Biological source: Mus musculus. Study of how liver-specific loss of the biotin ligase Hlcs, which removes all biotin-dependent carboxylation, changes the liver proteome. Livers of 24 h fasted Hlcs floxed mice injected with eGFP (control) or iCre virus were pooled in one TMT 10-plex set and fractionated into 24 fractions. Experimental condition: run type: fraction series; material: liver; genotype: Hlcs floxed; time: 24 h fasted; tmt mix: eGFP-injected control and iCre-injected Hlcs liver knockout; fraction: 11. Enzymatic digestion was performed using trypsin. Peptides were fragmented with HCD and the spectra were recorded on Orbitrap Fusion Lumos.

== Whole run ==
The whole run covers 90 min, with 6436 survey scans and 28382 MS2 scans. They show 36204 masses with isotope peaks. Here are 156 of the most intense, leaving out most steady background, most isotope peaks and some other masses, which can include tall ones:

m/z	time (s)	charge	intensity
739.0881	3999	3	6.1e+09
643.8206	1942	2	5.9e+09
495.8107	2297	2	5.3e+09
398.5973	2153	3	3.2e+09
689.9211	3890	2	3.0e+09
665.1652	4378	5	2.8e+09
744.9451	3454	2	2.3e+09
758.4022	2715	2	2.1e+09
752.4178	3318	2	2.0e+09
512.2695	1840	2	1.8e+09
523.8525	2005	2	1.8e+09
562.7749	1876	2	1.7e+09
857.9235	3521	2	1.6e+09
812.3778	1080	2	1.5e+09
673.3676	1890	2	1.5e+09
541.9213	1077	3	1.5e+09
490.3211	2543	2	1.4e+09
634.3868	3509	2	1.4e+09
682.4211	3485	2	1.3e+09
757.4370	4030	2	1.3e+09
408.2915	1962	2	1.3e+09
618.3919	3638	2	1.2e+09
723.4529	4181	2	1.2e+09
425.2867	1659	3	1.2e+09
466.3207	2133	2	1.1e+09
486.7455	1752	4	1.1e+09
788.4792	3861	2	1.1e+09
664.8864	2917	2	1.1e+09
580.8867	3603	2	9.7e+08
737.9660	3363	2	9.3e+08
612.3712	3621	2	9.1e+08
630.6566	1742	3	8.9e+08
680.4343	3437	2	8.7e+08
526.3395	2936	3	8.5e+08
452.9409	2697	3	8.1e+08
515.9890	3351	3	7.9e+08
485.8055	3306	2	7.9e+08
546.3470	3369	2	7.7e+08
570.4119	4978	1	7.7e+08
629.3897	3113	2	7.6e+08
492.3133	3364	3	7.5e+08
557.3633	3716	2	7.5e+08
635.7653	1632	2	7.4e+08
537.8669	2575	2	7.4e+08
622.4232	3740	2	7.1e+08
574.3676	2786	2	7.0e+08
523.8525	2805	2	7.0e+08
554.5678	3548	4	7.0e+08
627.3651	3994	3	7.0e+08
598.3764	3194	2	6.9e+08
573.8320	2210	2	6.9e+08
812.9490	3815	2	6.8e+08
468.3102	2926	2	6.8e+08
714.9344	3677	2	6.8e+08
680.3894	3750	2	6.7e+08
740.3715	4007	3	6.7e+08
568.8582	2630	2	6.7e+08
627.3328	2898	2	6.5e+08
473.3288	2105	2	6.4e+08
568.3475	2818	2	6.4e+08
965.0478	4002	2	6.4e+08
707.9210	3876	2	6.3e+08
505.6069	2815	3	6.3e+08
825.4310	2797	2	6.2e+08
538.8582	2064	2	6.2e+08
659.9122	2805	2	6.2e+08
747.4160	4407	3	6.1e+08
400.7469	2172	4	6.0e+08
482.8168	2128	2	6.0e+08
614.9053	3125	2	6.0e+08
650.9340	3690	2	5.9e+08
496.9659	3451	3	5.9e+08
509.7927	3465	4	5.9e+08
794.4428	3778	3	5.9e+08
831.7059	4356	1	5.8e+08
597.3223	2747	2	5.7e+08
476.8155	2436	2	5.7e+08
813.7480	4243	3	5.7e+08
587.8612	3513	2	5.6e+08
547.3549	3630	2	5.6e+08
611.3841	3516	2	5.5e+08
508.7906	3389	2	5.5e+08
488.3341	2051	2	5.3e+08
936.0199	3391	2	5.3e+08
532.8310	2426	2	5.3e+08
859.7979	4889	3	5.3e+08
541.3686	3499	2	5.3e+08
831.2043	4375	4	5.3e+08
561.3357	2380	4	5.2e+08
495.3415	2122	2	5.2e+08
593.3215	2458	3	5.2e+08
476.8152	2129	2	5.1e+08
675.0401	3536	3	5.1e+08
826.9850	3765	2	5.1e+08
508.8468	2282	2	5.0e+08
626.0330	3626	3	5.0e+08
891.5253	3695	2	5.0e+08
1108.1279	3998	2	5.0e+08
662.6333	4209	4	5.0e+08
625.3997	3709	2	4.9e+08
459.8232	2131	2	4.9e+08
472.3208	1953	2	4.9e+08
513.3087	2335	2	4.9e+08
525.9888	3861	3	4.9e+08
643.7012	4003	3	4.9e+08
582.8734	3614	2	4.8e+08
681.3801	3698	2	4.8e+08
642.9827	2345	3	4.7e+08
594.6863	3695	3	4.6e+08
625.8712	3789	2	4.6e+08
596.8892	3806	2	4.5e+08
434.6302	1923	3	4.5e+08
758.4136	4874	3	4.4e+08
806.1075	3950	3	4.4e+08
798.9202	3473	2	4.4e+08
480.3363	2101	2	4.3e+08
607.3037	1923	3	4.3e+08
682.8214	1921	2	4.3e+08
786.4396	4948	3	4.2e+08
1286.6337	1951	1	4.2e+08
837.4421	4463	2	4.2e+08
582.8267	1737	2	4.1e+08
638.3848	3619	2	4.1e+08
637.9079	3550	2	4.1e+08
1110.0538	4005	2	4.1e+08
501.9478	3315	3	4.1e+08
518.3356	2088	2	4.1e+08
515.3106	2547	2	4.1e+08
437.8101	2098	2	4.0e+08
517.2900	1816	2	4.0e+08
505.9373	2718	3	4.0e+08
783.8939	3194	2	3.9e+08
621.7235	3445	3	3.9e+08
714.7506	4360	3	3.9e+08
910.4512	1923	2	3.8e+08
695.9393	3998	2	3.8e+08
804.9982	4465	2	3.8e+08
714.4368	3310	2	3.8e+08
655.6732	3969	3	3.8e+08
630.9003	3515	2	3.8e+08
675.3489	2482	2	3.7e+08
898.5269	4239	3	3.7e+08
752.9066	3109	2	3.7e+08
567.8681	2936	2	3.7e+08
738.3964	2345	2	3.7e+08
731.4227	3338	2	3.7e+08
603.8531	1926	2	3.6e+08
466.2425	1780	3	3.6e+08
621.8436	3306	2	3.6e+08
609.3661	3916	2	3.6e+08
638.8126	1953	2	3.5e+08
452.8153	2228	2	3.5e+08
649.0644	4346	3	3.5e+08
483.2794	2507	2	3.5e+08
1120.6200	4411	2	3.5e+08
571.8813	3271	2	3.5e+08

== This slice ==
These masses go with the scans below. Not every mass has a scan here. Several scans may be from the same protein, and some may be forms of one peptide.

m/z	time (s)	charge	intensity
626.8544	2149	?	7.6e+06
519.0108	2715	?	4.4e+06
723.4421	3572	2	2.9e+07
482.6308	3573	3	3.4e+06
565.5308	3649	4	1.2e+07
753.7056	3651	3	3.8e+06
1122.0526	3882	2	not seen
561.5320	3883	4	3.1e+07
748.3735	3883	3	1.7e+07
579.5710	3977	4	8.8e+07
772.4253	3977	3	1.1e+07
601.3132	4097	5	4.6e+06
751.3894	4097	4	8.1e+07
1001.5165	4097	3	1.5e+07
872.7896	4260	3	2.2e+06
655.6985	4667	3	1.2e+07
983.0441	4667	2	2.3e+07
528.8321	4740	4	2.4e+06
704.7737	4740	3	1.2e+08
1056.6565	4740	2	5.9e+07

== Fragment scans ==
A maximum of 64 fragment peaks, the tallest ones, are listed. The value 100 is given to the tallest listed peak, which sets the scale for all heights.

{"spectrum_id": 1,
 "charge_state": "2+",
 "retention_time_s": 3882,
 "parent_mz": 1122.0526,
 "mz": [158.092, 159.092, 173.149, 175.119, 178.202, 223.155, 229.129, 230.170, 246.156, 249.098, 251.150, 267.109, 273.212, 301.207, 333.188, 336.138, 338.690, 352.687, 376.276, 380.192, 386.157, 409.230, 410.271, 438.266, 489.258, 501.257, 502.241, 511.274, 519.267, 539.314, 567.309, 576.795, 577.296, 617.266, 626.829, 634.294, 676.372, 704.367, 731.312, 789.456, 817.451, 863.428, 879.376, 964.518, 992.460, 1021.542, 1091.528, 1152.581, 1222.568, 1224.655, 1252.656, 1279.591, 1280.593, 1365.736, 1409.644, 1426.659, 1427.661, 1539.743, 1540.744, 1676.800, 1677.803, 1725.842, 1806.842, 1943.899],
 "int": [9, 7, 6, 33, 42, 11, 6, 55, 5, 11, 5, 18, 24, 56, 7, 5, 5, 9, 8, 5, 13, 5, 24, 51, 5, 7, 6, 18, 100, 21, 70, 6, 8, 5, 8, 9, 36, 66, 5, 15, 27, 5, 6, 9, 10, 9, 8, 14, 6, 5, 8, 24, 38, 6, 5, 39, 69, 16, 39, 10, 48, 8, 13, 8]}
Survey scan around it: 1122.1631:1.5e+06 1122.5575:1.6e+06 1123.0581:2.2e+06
Annotated peaks: 158.092 -> y1-NH3, 159.092 -> imm(W), 175.119 -> y1, 223.155 -> int. HI-CO, 229.129 -> y2-NH3, 230.170 -> whole tag, 246.156 -> y2, 249.098 -> int. HE-H2O, 251.150 -> int. HI, 267.109 -> int. HE, 273.212 -> a1, 301.207 -> b1, 333.188 -> y3, 336.138 -> int. FGM, 380.192 -> int. EHI, 410.271 -> a2, 438.266 -> b2, 501.257 -> y4-H2O, 502.241 -> y4-NH3, 519.267 -> y4, 539.314 -> a3, 567.309 -> b3, 576.795 -> b8++, 577.296 -> b8++ isotope, 617.266 -> y5-NH3, 634.294 -> y5, 676.372 -> a4, 704.367 -> b4, 731.312 -> y6-NH3, 789.456 -> a5, 817.451 -> b5, 879.376 -> y7, 964.518 -> b6, 992.460 -> y8, 1021.542 -> b7, 1091.528 -> y9, 1152.581 -> b8, 1222.568 -> y10, 1279.591 -> y11, 1409.644 -> y12-NH3, 1426.659 -> y12, 1539.743 -> y13, 1676.800 -> y14
Proposed peptide: (+229.16)-AHEHIFGMVLMNDWSAR - 0.99

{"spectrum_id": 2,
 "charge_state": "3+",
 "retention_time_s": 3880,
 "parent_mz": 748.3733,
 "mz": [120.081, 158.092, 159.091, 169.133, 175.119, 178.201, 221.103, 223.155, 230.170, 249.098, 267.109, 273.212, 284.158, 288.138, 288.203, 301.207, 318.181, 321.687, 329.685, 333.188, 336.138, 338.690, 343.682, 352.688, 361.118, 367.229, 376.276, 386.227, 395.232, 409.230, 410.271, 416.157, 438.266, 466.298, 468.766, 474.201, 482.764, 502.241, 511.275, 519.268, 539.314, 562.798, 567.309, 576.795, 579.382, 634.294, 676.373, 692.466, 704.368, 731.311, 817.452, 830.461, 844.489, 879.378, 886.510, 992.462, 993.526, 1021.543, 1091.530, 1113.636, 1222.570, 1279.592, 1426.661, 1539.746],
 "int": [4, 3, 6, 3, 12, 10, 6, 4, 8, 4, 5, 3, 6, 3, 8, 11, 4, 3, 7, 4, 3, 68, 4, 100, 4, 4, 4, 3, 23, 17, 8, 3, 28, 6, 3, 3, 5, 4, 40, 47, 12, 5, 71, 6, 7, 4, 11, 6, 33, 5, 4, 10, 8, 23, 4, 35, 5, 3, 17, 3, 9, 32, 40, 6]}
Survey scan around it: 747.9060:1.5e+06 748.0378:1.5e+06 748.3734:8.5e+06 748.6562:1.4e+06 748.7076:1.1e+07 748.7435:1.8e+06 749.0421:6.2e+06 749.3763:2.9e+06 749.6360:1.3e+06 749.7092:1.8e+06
Same neutral mass as scan 1, in a different charge state and at about the same time. Shared peaks include scan 1's y5, y7, y8, y9, y10, y11, y12 and y13.
Annotated peaks: 120.081 -> imm(F), 158.092 -> y1-NH3, 159.091 -> imm(W), 175.119 -> y1, 230.170 -> whole tag, 249.098 -> int. HE-H2O, 267.109 -> int. HE, 273.212 -> a1, 284.158 -> b3++, 288.138 -> int. GMV, 301.207 -> b1, 318.181 -> int. IFG, 333.188 -> y3, 336.138 -> int. FGM, 343.682 -> b4-H2O++, 352.688 -> b4++, 361.118 -> int. MND, 409.230 -> b5++, 410.271 -> a2, 416.157 -> int. NDW, 438.266 -> b2, 474.201 -> int. LMND, 482.764 -> b6++, 502.241 -> y4-NH3, 511.275 -> b7++, 519.268 -> y4, 539.314 -> a3, 567.309 -> b3, 576.795 -> b8++, 634.294 -> y5, 676.373 -> a4, 704.368 -> b4, 731.311 -> y6-NH3, 817.452 -> b5, 879.378 -> y7, 992.462 -> y8, 1021.543 -> b7, 1091.530 -> y9, 1222.570 -> y10, 1279.592 -> y11, 1426.661 -> y12, 1539.746 -> y13
Proposed peptide: (+229.16)-AHEHIFGMVLMNDWSAR - 0.99
Further peaks fit a co-eluting peptide: (+229.16)-TVWVDYHNITQVVAVGGR (3+), giving 830.461 -> b5, 886.510 -> y9, 993.526 -> b6, 1113.636 -> y11

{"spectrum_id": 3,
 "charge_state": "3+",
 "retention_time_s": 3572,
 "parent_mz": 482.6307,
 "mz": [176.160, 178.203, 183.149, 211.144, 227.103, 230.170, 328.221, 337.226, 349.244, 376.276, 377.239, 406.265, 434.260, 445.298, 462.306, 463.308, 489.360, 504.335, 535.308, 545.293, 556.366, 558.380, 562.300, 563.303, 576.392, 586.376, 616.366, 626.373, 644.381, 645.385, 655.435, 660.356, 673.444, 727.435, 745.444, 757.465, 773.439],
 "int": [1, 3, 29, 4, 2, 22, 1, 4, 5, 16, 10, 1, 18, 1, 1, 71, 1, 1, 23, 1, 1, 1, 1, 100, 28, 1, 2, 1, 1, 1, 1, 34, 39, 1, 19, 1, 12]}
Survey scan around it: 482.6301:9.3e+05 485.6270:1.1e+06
Annotated peaks: 183.149 -> int. PI-CO, 211.144 -> int. PI, 227.103 -> int. EP, 230.170 -> whole tag, 328.221 -> y4-H2O++, 337.226 -> y4++, 349.244 -> a1, 376.276 -> y1, 377.239 -> b1, 406.265 -> a2, 434.260 -> b2, 445.298 -> y2-H2O, 463.308 -> y2, 535.308 -> a3, 545.293 -> b3-H2O, 558.380 -> y3-H2O, 563.303 -> b3, 576.392 -> y3, 655.435 -> y4-H2O, 660.356 -> b4, 673.444 -> y4, 745.444 -> a5, 773.439 -> b5
Proposed peptide: (+229.16)-FGEPIPISK(+229.16) - 0.99

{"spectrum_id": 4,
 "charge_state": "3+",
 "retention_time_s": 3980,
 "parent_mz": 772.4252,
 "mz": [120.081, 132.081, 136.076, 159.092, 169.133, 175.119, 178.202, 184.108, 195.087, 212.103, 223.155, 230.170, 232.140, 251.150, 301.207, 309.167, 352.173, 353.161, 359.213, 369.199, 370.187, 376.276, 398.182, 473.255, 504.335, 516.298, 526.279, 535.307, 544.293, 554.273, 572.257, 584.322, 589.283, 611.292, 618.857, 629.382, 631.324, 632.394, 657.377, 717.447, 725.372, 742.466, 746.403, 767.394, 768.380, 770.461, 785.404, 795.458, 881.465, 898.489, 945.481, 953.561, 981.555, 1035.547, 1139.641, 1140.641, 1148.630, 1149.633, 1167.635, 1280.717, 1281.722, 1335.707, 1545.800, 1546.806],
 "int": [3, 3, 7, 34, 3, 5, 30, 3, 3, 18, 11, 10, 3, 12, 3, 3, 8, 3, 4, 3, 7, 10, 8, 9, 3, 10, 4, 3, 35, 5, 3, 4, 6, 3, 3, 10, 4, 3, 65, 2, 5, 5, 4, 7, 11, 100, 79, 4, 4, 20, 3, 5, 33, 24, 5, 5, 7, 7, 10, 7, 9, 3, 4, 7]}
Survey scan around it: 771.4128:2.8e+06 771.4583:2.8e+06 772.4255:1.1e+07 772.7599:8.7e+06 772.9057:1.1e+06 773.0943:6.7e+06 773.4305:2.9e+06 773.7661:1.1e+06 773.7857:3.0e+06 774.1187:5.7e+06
Annotated peaks: 136.076 -> imm(Y), 159.092 -> imm(W), 175.119 -> y1, 184.108 -> int. PN-CO, 195.087 -> int. HG, 212.103 -> int. PN, 223.155 -> int. LH-CO, 230.170 -> whole tag, 232.140 -> y2, 251.150 -> int. LH, 352.173 -> y3-NH3, 359.213 -> b1, 369.199 -> y3, 398.182 -> int. PNW, 473.255 -> b2, 516.298 -> a3, 526.279 -> b3-H2O, 544.293 -> b3, 554.273 -> int. PVGYH, 572.257 -> y5-NH3, 589.283 -> y5, 611.292 -> int. PVGYHG, 629.382 -> a4, 657.377 -> b4, 742.466 -> a5, 768.380 -> y7-NH3, 770.461 -> b5, 785.404 -> y7, 881.465 -> y8-NH3, 898.489 -> y8, 953.561 -> a7, 981.555 -> b7, 1035.547 -> y9, 1139.641 -> a8, 1140.641 -> a8 isotope, 1148.630 -> y10, 1149.633 -> b8-H2O, 1167.635 -> b8, 1280.717 -> b9, 1281.722 -> b9 isotope, 1545.800 -> y13, 1546.806 -> y13 isotope
Proposed peptide: (+229.16)-ENALLPNWLHLPVGYHGR - 0.99

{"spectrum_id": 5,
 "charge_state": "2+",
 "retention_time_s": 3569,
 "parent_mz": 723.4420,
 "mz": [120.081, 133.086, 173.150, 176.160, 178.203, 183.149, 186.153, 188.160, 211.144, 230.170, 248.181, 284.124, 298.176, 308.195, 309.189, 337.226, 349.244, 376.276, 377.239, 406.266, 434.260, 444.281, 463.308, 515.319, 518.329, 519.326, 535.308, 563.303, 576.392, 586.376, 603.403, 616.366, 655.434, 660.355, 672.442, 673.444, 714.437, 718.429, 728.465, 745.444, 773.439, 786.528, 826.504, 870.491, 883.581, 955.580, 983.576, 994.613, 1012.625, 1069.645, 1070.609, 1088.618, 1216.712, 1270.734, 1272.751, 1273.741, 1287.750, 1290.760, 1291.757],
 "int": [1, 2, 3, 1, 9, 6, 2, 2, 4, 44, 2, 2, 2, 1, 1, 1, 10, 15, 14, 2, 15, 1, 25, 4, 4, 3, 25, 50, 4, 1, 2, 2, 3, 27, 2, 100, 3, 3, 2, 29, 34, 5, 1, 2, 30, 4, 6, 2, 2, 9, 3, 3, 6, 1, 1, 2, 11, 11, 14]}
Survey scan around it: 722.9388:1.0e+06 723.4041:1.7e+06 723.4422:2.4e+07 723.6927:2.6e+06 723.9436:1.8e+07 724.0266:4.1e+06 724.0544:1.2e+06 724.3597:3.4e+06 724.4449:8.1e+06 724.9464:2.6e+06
The same neutral mass as scan 3, in a different charge state and at about the same time. Recurring here: scan 3's b3, b4, b5, y1, y2, y3, y4 and y4++.
Annotated peaks: 120.081 -> imm(F), 183.149 -> int. PI-CO, 211.144 -> int. PI, 230.170 -> whole tag, 284.124 -> int. GEP, 298.176 -> int. PIS, 308.195 -> int. PIP, 337.226 -> y4++, 349.244 -> a1, 376.276 -> y1, 377.239 -> b1, 406.266 -> a2, 434.260 -> b2, 463.308 -> y2, 535.308 -> a3, 563.303 -> b3, 576.392 -> y3, 655.434 -> y4-H2O, 660.355 -> b4, 673.444 -> y4, 714.437 -> precursor-H2O++, 745.444 -> a5, 773.439 -> b5, 786.528 -> y5, 870.491 -> b6, 883.581 -> y6, 955.580 -> a7, 983.576 -> b7, 994.613 -> y7-H2O, 1012.625 -> y7, 1069.645 -> y8, 1070.609 -> b8
Proposed peptide: (+229.16)-FGEPIPISK(+229.16) - 0.99

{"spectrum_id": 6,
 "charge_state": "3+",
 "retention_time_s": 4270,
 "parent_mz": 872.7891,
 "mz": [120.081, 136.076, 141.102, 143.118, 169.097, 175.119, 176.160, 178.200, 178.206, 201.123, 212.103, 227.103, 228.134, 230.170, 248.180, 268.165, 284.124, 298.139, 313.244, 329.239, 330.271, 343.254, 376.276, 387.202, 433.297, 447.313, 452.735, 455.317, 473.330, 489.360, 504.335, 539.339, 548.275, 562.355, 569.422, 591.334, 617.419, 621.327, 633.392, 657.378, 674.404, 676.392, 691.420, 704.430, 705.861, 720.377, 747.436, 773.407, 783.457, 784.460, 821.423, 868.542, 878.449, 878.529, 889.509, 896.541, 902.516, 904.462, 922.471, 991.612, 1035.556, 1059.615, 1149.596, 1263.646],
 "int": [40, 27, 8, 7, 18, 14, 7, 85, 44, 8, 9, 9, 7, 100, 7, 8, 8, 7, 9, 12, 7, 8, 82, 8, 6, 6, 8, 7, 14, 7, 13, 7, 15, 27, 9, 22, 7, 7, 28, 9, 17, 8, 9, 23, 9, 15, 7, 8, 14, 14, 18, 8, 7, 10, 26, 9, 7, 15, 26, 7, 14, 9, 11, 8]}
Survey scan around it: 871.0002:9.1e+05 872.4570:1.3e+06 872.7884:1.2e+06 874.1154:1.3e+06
Annotated peaks: 120.081 -> imm(F), 228.134 -> int. GLG, 230.170 -> whole tag, 329.239 -> b1, 376.276 -> y1, 562.355 -> y2, 591.334 -> b3, 633.392 -> y3, 704.430 -> y4, 720.377 -> b4, 821.423 -> b5, 889.509 -> y6, 904.462 -> b6-H2O, 922.471 -> b6, 1035.556 -> b7, 1059.615 -> y8, 1149.596 -> b8, 1263.646 -> b9
Proposed peptide: (+229.16)-VFDETTLNNFM(+15.99)GLGQAAWK(+229.16) - 0.99

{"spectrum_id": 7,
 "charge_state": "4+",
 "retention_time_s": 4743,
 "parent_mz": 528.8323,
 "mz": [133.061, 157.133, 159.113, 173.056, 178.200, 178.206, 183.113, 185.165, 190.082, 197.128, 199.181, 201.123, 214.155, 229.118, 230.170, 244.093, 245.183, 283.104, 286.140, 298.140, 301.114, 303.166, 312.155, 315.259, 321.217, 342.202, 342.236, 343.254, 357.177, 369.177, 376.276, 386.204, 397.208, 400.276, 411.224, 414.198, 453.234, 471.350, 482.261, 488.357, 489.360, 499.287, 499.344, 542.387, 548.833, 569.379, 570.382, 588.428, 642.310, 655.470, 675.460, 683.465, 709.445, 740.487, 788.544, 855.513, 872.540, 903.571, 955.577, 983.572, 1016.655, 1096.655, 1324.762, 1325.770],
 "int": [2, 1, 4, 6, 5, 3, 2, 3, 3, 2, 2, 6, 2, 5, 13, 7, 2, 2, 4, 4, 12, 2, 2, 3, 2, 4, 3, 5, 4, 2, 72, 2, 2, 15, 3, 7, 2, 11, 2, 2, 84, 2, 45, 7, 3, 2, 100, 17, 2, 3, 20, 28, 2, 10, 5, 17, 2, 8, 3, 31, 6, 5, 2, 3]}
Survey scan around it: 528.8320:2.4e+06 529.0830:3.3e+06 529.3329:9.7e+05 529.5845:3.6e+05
Annotated peaks: 173.056 -> int. GD, 183.113 -> int. LS-H2O, 201.123 -> int. LS, 229.118 -> int. LD, 230.170 -> whole tag, 244.093 -> int. DQ, 245.183 -> y2++, 286.140 -> int. IGD, 301.114 -> int. GDQ, 315.259 -> a1, 342.202 -> int. ILD, 343.254 -> b1, 357.177 -> int. DQI, 376.276 -> y1, 400.276 -> b2, 414.198 -> int. IGDQ, 471.350 -> a3, 489.360 -> y2, 499.344 -> b3, 542.387 -> a4, 570.382 -> b4, 588.428 -> y3, 655.470 -> a5, 675.460 -> y4, 683.465 -> b5, 740.487 -> b6, 788.544 -> y5, 855.513 -> b7, 903.571 -> y6, 955.577 -> a8, 983.572 -> b8, 1016.655 -> y7, 1096.655 -> b9, 1324.762 -> b11
Proposed peptide: (+229.16)-IGVAIGDQILDLSVIK(+229.16) - 0.99

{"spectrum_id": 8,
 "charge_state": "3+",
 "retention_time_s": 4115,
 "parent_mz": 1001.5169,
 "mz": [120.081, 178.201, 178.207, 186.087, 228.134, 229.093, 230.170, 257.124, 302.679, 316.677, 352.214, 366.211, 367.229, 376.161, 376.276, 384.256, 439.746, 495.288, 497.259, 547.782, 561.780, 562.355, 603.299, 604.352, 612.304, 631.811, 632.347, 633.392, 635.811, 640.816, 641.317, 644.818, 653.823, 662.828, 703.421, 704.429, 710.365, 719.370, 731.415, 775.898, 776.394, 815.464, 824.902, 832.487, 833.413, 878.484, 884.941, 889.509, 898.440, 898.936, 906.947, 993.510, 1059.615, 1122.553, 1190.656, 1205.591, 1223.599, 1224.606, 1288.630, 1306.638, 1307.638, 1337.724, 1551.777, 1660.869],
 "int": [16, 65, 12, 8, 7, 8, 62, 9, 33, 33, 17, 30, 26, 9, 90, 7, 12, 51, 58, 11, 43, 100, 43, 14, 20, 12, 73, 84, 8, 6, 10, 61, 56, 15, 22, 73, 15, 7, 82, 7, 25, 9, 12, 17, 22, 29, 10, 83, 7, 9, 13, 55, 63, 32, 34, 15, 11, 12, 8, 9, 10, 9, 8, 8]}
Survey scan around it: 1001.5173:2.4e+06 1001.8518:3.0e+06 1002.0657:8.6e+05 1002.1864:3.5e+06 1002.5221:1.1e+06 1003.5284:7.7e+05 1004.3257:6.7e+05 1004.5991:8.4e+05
Relative to scan 6, this peptide measures about 386.18 Da heavier. The peaks in common include that scan's y1, y2, y3, y4, y6 and y8.
Annotated peaks: 120.081 -> imm(F), 186.087 -> int. GQ, 228.134 -> int. LN, 229.093 -> int. NN, 230.170 -> whole tag, 257.124 -> int. GQA, 316.677 -> b3++, 366.211 -> b4++, 367.229 -> b1, 376.161 -> int. NNF, 376.276 -> y1, 439.746 -> b5++, 495.288 -> b2, 497.259 -> b6++, 561.780 -> b7++, 562.355 -> y2, 603.299 -> b8-H2O++, 604.352 -> a3, 612.304 -> b8++, 632.347 -> b3, 633.392 -> y3, 653.823 -> b9-H2O++, 662.828 -> b9++, 703.421 -> a4, 704.429 -> y4, 710.365 -> b10-H2O++, 719.370 -> b10++, 731.415 -> b4, 776.394 -> b11++, 815.464 -> y5-NH3, 824.902 -> b12-NH3++, 832.487 -> y5, 833.413 -> b12++, 878.484 -> b5, 889.509 -> y6, 898.440 -> b13-NH3++, 898.936 -> b13-NH3++ isotope, 906.947 -> b13++, 993.510 -> b6, 1059.615 -> y8, 1122.553 -> b7, 1190.656 -> y9, 1205.591 -> b8-H2O, 1223.599 -> b8, 1224.606 -> b8 isotope, 1306.638 -> b9-H2O, 1307.638 -> b9-H2O isotope, 1337.724 -> y10, 1551.777 -> b11
Proposed peptide: (+229.16)-HQHVFDETTLNNFMGLGQAAWK(+229.16) - 0.99

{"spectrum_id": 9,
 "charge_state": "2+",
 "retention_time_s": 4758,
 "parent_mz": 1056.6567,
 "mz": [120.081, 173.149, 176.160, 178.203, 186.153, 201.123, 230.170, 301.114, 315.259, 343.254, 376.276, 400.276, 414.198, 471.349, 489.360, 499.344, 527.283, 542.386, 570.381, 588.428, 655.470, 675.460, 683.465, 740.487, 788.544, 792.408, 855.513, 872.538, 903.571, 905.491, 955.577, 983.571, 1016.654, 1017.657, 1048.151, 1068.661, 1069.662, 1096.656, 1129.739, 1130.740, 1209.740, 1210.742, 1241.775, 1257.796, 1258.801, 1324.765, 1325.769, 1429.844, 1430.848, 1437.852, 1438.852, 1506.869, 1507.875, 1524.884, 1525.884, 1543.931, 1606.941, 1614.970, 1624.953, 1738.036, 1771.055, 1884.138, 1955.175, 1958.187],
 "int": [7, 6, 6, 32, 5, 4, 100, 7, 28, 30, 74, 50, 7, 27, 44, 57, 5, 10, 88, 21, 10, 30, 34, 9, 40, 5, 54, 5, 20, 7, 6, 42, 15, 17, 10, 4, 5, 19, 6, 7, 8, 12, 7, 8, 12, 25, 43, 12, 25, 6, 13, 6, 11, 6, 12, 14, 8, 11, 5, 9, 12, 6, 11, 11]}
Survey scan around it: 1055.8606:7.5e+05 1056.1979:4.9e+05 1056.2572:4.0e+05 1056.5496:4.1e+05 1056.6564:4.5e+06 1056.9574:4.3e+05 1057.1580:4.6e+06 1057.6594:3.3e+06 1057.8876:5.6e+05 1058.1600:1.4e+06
Same neutral mass as scan 7, in a different charge state and at about the same time. The peaks in common include that scan's b11, y1, y2, y3, y4, y5, y6 and y7.
Annotated peaks: 201.123 -> int. LS, 230.170 -> whole tag, 301.114 -> int. GDQ, 315.259 -> a1, 343.254 -> b1, 376.276 -> y1, 400.276 -> b2, 414.198 -> int. IGDQ, 471.349 -> a3, 489.360 -> y2, 499.344 -> b3, 542.386 -> a4, 570.381 -> b4, 588.428 -> y3, 655.470 -> a5, 675.460 -> y4, 683.465 -> b5, 740.487 -> b6, 788.544 -> y5, 855.513 -> b7, 903.571 -> y6, 955.577 -> a8, 983.571 -> b8, 1016.654 -> y7, 1017.657 -> y7 isotope, 1048.151 -> precursor-NH3++, 1068.661 -> a9, 1069.662 -> a9 isotope, 1096.656 -> b9, 1129.739 -> y8, 1130.740 -> y8 isotope, 1209.740 -> b10, 1257.796 -> y9, 1258.801 -> y9 isotope, 1324.765 -> b11, 1429.844 -> y11, 1437.852 -> b12, 1506.869 -> b13-H2O, 1524.884 -> b13, 1525.884 -> b13 isotope
Proposed peptide: (+229.16)-IGVAIGDQILDLSVIK(+229.16) - 0.99

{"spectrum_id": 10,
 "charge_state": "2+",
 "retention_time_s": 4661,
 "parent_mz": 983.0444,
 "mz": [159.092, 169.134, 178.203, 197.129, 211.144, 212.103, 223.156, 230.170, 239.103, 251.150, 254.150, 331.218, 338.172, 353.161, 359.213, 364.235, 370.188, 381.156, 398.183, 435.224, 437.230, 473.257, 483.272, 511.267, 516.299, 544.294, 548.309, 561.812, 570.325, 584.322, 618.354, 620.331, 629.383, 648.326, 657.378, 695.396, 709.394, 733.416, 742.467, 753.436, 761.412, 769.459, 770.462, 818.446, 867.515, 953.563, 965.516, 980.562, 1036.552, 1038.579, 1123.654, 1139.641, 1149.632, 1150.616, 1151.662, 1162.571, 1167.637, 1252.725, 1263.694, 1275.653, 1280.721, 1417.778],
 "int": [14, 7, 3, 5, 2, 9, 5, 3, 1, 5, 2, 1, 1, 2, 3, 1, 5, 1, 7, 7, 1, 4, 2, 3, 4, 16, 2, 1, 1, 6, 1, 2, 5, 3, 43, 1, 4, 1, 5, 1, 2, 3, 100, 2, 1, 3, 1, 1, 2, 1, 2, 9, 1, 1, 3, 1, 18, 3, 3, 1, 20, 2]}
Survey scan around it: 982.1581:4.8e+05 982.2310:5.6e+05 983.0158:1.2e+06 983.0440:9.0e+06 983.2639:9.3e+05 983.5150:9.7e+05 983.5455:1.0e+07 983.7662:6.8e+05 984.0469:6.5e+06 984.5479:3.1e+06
Against scan 4, this peptide measures about 350.18 Da lighter. Shared peaks include that scan's b1, b2, b3, b4, b5, b8 and b9. Moved by the same mass: that scan's y5 to 239.103 (y2 here), y7 to 435.224 (y4 here), y8 to 548.309 (y5 here).
Annotated peaks: 159.092 -> imm(W), 169.134 -> int. PV-CO, 197.129 -> int. PV, 211.144 -> int. LP, 212.103 -> int. PN, 223.156 -> int. LH-CO, 230.170 -> whole tag, 239.103 -> y2, 251.150 -> int. LH, 254.150 -> int. PVG, 331.218 -> a1, 338.172 -> y3, 359.213 -> b1, 364.235 -> int. LHL, 398.183 -> int. PNW, 435.224 -> y4, 437.230 -> int. WLH, 473.257 -> b2, 511.267 -> int. LPNW, 516.299 -> a3, 544.294 -> b3, 548.309 -> y5, 629.383 -> a4, 648.326 -> int. PNWLH, 657.378 -> b4, 709.394 -> b10++, 742.467 -> a5, 753.436 -> b5-NH3, 761.412 -> int. PNWLHL, 770.462 -> b5, 867.515 -> b6, 1139.641 -> a8, 1149.632 -> b8-H2O, 1150.616 -> b8-NH3, 1167.637 -> b8, 1252.725 -> a9, 1263.694 -> b9-NH3, 1280.721 -> b9, 1417.778 -> b10
Proposed peptide: (+229.16)-ENALLPNWLHLPVGY - 0.99

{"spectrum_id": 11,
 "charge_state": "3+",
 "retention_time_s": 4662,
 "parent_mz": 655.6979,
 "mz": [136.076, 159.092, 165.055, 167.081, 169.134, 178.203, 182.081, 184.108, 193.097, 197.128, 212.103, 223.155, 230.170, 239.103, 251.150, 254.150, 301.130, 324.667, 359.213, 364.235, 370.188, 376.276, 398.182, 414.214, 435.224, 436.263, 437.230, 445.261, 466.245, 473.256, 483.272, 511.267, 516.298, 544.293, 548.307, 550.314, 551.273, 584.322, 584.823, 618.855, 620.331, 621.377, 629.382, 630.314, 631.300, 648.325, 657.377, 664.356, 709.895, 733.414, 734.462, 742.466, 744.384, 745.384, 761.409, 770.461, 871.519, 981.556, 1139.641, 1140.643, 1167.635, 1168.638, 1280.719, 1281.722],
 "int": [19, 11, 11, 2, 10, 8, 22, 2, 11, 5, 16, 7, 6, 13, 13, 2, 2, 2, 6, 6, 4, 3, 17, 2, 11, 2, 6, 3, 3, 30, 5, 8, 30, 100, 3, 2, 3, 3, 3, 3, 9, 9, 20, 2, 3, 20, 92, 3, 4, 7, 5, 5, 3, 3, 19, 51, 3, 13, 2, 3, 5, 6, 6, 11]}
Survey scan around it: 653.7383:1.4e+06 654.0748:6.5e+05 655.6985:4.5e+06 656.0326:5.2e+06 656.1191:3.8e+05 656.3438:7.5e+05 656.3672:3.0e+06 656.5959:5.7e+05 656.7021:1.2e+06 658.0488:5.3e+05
Same neutral mass as scan 10, in a different charge state and at about the same time. Shared peaks include that scan's b3, b4, b5, b8, b9, y2, y4 and y5.
Annotated peaks: 136.076 -> imm(Y), 159.092 -> imm(W), 169.134 -> int. PV-CO, 182.081 -> y1, 184.108 -> int. PN-CO, 197.128 -> int. PV, 212.103 -> int. PN, 223.155 -> int. LH-CO, 230.170 -> whole tag, 239.103 -> y2, 251.150 -> int. LH, 254.150 -> int. PVG, 301.130 -> int. NW, 359.213 -> b1, 364.235 -> int. LHL, 398.182 -> int. PNW, 414.214 -> int. NWL, 435.224 -> y4, 437.230 -> int. WLH, 445.261 -> a2, 473.256 -> b2, 511.267 -> int. LPNW, 516.298 -> a3, 544.293 -> b3, 548.307 -> y5, 550.314 -> int. WLHL, 551.273 -> int. NWLH, 629.382 -> a4, 648.325 -> int. PNWLH, 657.377 -> b4, 742.466 -> a5, 761.409 -> int. PNWLHL, 770.461 -> b5, 981.556 -> b7, 1139.641 -> a8, 1140.643 -> a8 isotope, 1167.635 -> b8, 1168.638 -> b8 isotope, 1280.719 -> b9
Proposed peptide: (+229.16)-ENALLPNWLHLPVGY - 0.99

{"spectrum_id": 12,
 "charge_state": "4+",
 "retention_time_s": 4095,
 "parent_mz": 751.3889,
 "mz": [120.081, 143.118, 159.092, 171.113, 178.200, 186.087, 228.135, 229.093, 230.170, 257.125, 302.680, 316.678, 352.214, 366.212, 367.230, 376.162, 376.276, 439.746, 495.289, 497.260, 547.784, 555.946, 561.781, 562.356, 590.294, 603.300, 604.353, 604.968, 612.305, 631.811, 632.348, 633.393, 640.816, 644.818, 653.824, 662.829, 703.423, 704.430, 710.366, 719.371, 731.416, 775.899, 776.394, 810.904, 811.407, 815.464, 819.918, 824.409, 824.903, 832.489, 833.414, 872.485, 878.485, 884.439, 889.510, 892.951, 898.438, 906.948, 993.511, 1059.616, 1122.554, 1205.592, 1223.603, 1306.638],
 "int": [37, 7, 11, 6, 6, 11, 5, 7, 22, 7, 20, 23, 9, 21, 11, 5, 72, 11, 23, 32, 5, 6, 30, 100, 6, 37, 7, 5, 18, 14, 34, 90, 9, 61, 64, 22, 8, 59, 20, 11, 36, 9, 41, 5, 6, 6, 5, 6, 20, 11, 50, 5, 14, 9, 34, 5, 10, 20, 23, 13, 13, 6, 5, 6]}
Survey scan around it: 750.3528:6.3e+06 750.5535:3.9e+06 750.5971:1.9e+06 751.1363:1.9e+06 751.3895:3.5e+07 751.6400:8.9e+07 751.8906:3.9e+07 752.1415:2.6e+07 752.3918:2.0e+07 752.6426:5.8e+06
The same neutral mass as scan 8, at another charge and at about the same time. Recurring here: that scan's b13++, y1, y2, y3, y4, y5, y6 and y8.
Annotated peaks: 120.081 -> imm(F), 143.118 -> int. GL-CO, 159.092 -> imm(W), 171.113 -> int. GL, 186.087 -> int. GQ, 228.135 -> int. LN, 229.093 -> int. NN, 230.170 -> whole tag, 257.125 -> int. GQA, 316.678 -> b3++, 366.212 -> b4++, 367.230 -> b1, 376.162 -> int. NNF, 376.276 -> y1, 439.746 -> b5++, 495.289 -> b2, 497.260 -> b6++, 555.946 -> b12+++, 561.781 -> b7++, 562.356 -> y2, 603.300 -> b8-H2O++, 604.353 -> a3, 604.968 -> b13+++, 612.305 -> b8++, 632.348 -> b3, 633.393 -> y3, 653.824 -> b9-H2O++, 662.829 -> b9++, 703.423 -> a4, 704.430 -> y4, 710.366 -> b10-H2O++, 719.371 -> b10++, 731.416 -> b4, 776.394 -> b11++, 815.464 -> y5-NH3, 824.409 -> b12-H2O++, 824.903 -> b12-NH3++, 832.489 -> y5, 833.414 -> b12++, 872.485 -> y6-NH3, 878.485 -> b5, 889.510 -> y6, 898.438 -> b13-NH3++, 906.948 -> b13++, 993.511 -> b6, 1059.616 -> y8, 1122.554 -> b7, 1205.592 -> b8-H2O, 1223.603 -> b8, 1306.638 -> b9-H2O
Proposed peptide: (+229.16)-HQHVFDETTLNNFMGLGQAAWK(+229.16) - 0.99

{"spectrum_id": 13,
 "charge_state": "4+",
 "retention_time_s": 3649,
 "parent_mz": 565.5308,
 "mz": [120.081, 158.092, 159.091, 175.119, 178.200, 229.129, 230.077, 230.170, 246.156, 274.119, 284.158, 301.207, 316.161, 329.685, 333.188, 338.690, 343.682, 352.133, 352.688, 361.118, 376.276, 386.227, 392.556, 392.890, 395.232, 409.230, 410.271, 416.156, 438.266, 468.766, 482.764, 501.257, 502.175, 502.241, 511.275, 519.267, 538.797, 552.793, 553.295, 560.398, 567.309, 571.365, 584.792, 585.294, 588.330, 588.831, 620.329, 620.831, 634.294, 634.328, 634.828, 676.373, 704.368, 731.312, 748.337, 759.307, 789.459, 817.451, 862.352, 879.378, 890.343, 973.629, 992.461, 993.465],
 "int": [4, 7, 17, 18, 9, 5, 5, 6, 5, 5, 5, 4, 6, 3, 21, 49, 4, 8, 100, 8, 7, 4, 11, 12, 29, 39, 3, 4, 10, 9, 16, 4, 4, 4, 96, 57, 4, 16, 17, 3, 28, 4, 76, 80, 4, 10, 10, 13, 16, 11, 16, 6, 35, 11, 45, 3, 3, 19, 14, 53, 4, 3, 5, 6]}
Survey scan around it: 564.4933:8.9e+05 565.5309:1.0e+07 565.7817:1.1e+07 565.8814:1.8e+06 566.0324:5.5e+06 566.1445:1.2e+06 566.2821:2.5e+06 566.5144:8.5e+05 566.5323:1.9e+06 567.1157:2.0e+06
Against scan 2, the neutral mass is about 16.00 Da heavier. Shared peaks include that scan's b6++, b7++, y1, y3, y4, y5, y7 and y8. Moved by the same mass, divided by the ion's charge: scan 2's b8++ to 584.792.
Annotated peaks: 120.081 -> imm(F), 158.092 -> y1-NH3, 159.091 -> imm(W), 175.119 -> y1, 229.129 -> y2-NH3, 230.077 -> int. ND, 230.170 -> whole tag, 246.156 -> y2, 274.119 -> int. WS, 284.158 -> b3++, 301.207 -> b1, 316.161 -> y3-NH3, 333.188 -> y3, 343.682 -> b4-H2O++, 352.133 -> int. FGM(+15.99), 352.688 -> b4++, 361.118 -> int. MND, 409.230 -> b5++, 410.271 -> a2, 416.156 -> int. NDW, 438.266 -> b2, 482.764 -> b6++, 501.257 -> y4-H2O, 502.241 -> y4-NH3, 511.275 -> b7++, 519.267 -> y4, 567.309 -> b3, 584.792 -> b8++, 585.294 -> b8++ isotope, 634.294 -> y5, 634.328 -> b9++, 634.828 -> b9++ isotope, 676.373 -> a4, 704.368 -> b4, 731.312 -> y6-NH3, 748.337 -> y6, 789.459 -> a5, 817.451 -> b5, 862.352 -> y7-NH3, 879.378 -> y7, 992.461 -> y8, 993.465 -> y8 isotope
Proposed peptide: (+229.16)-AHEHIFGM(+15.99)VLMNDWSAR - 0.99

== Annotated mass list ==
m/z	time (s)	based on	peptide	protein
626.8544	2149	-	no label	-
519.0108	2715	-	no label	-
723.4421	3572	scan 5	(+229.16)-FGEPIPISK(+229.16)	Fah
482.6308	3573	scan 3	(+229.16)-FGEPIPISK(+229.16)	Fah
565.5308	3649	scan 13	(+229.16)-AHEHIFGM(+15.99)VLMNDWSAR	Fah
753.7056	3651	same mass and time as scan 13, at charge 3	(+229.16)-AHEHIFGM(+15.99)VLMNDWSAR	Fah
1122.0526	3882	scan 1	(+229.16)-AHEHIFGMVLMNDWSAR	Fah
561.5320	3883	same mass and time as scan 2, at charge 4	(+229.16)-AHEHIFGMVLMNDWSAR	Fah
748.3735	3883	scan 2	(+229.16)-AHEHIFGMVLMNDWSAR	Fah
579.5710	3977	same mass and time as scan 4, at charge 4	(+229.16)-ENALLPNWLHLPVGYHGR	Fah
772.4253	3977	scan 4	(+229.16)-ENALLPNWLHLPVGYHGR	Fah
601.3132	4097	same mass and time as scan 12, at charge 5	(+229.16)-HQHVFDETTLNNFMGLGQAAWK(+229.16)	Fah
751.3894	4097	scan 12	(+229.16)-HQHVFDETTLNNFMGLGQAAWK(+229.16)	Fah
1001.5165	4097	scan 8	(+229.16)-HQHVFDETTLNNFMGLGQAAWK(+229.16)	Fah
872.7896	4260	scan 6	(+229.16)-VFDETTLNNFM(+15.99)GLGQAAWK(+229.16)	Fah
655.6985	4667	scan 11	(+229.16)-ENALLPNWLHLPVGY	Fah
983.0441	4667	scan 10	(+229.16)-ENALLPNWLHLPVGY	Fah
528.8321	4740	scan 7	(+229.16)-IGVAIGDQILDLSVIK(+229.16)	Fah
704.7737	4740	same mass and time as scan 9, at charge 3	(+229.16)-IGVAIGDQILDLSVIK(+229.16)	Fah
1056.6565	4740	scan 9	(+229.16)-IGVAIGDQILDLSVIK(+229.16)	Fah

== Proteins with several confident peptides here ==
- Scans 1, 2, 3, 4, 5, 6, 7, 8, 9, 10, 11, 12 and 13: 7 peptides of Fumarylacetoacetase (Fah, P35505). These scans cover residues 32-47, 58-79, 145-162 and 212-237 of its 419 residues.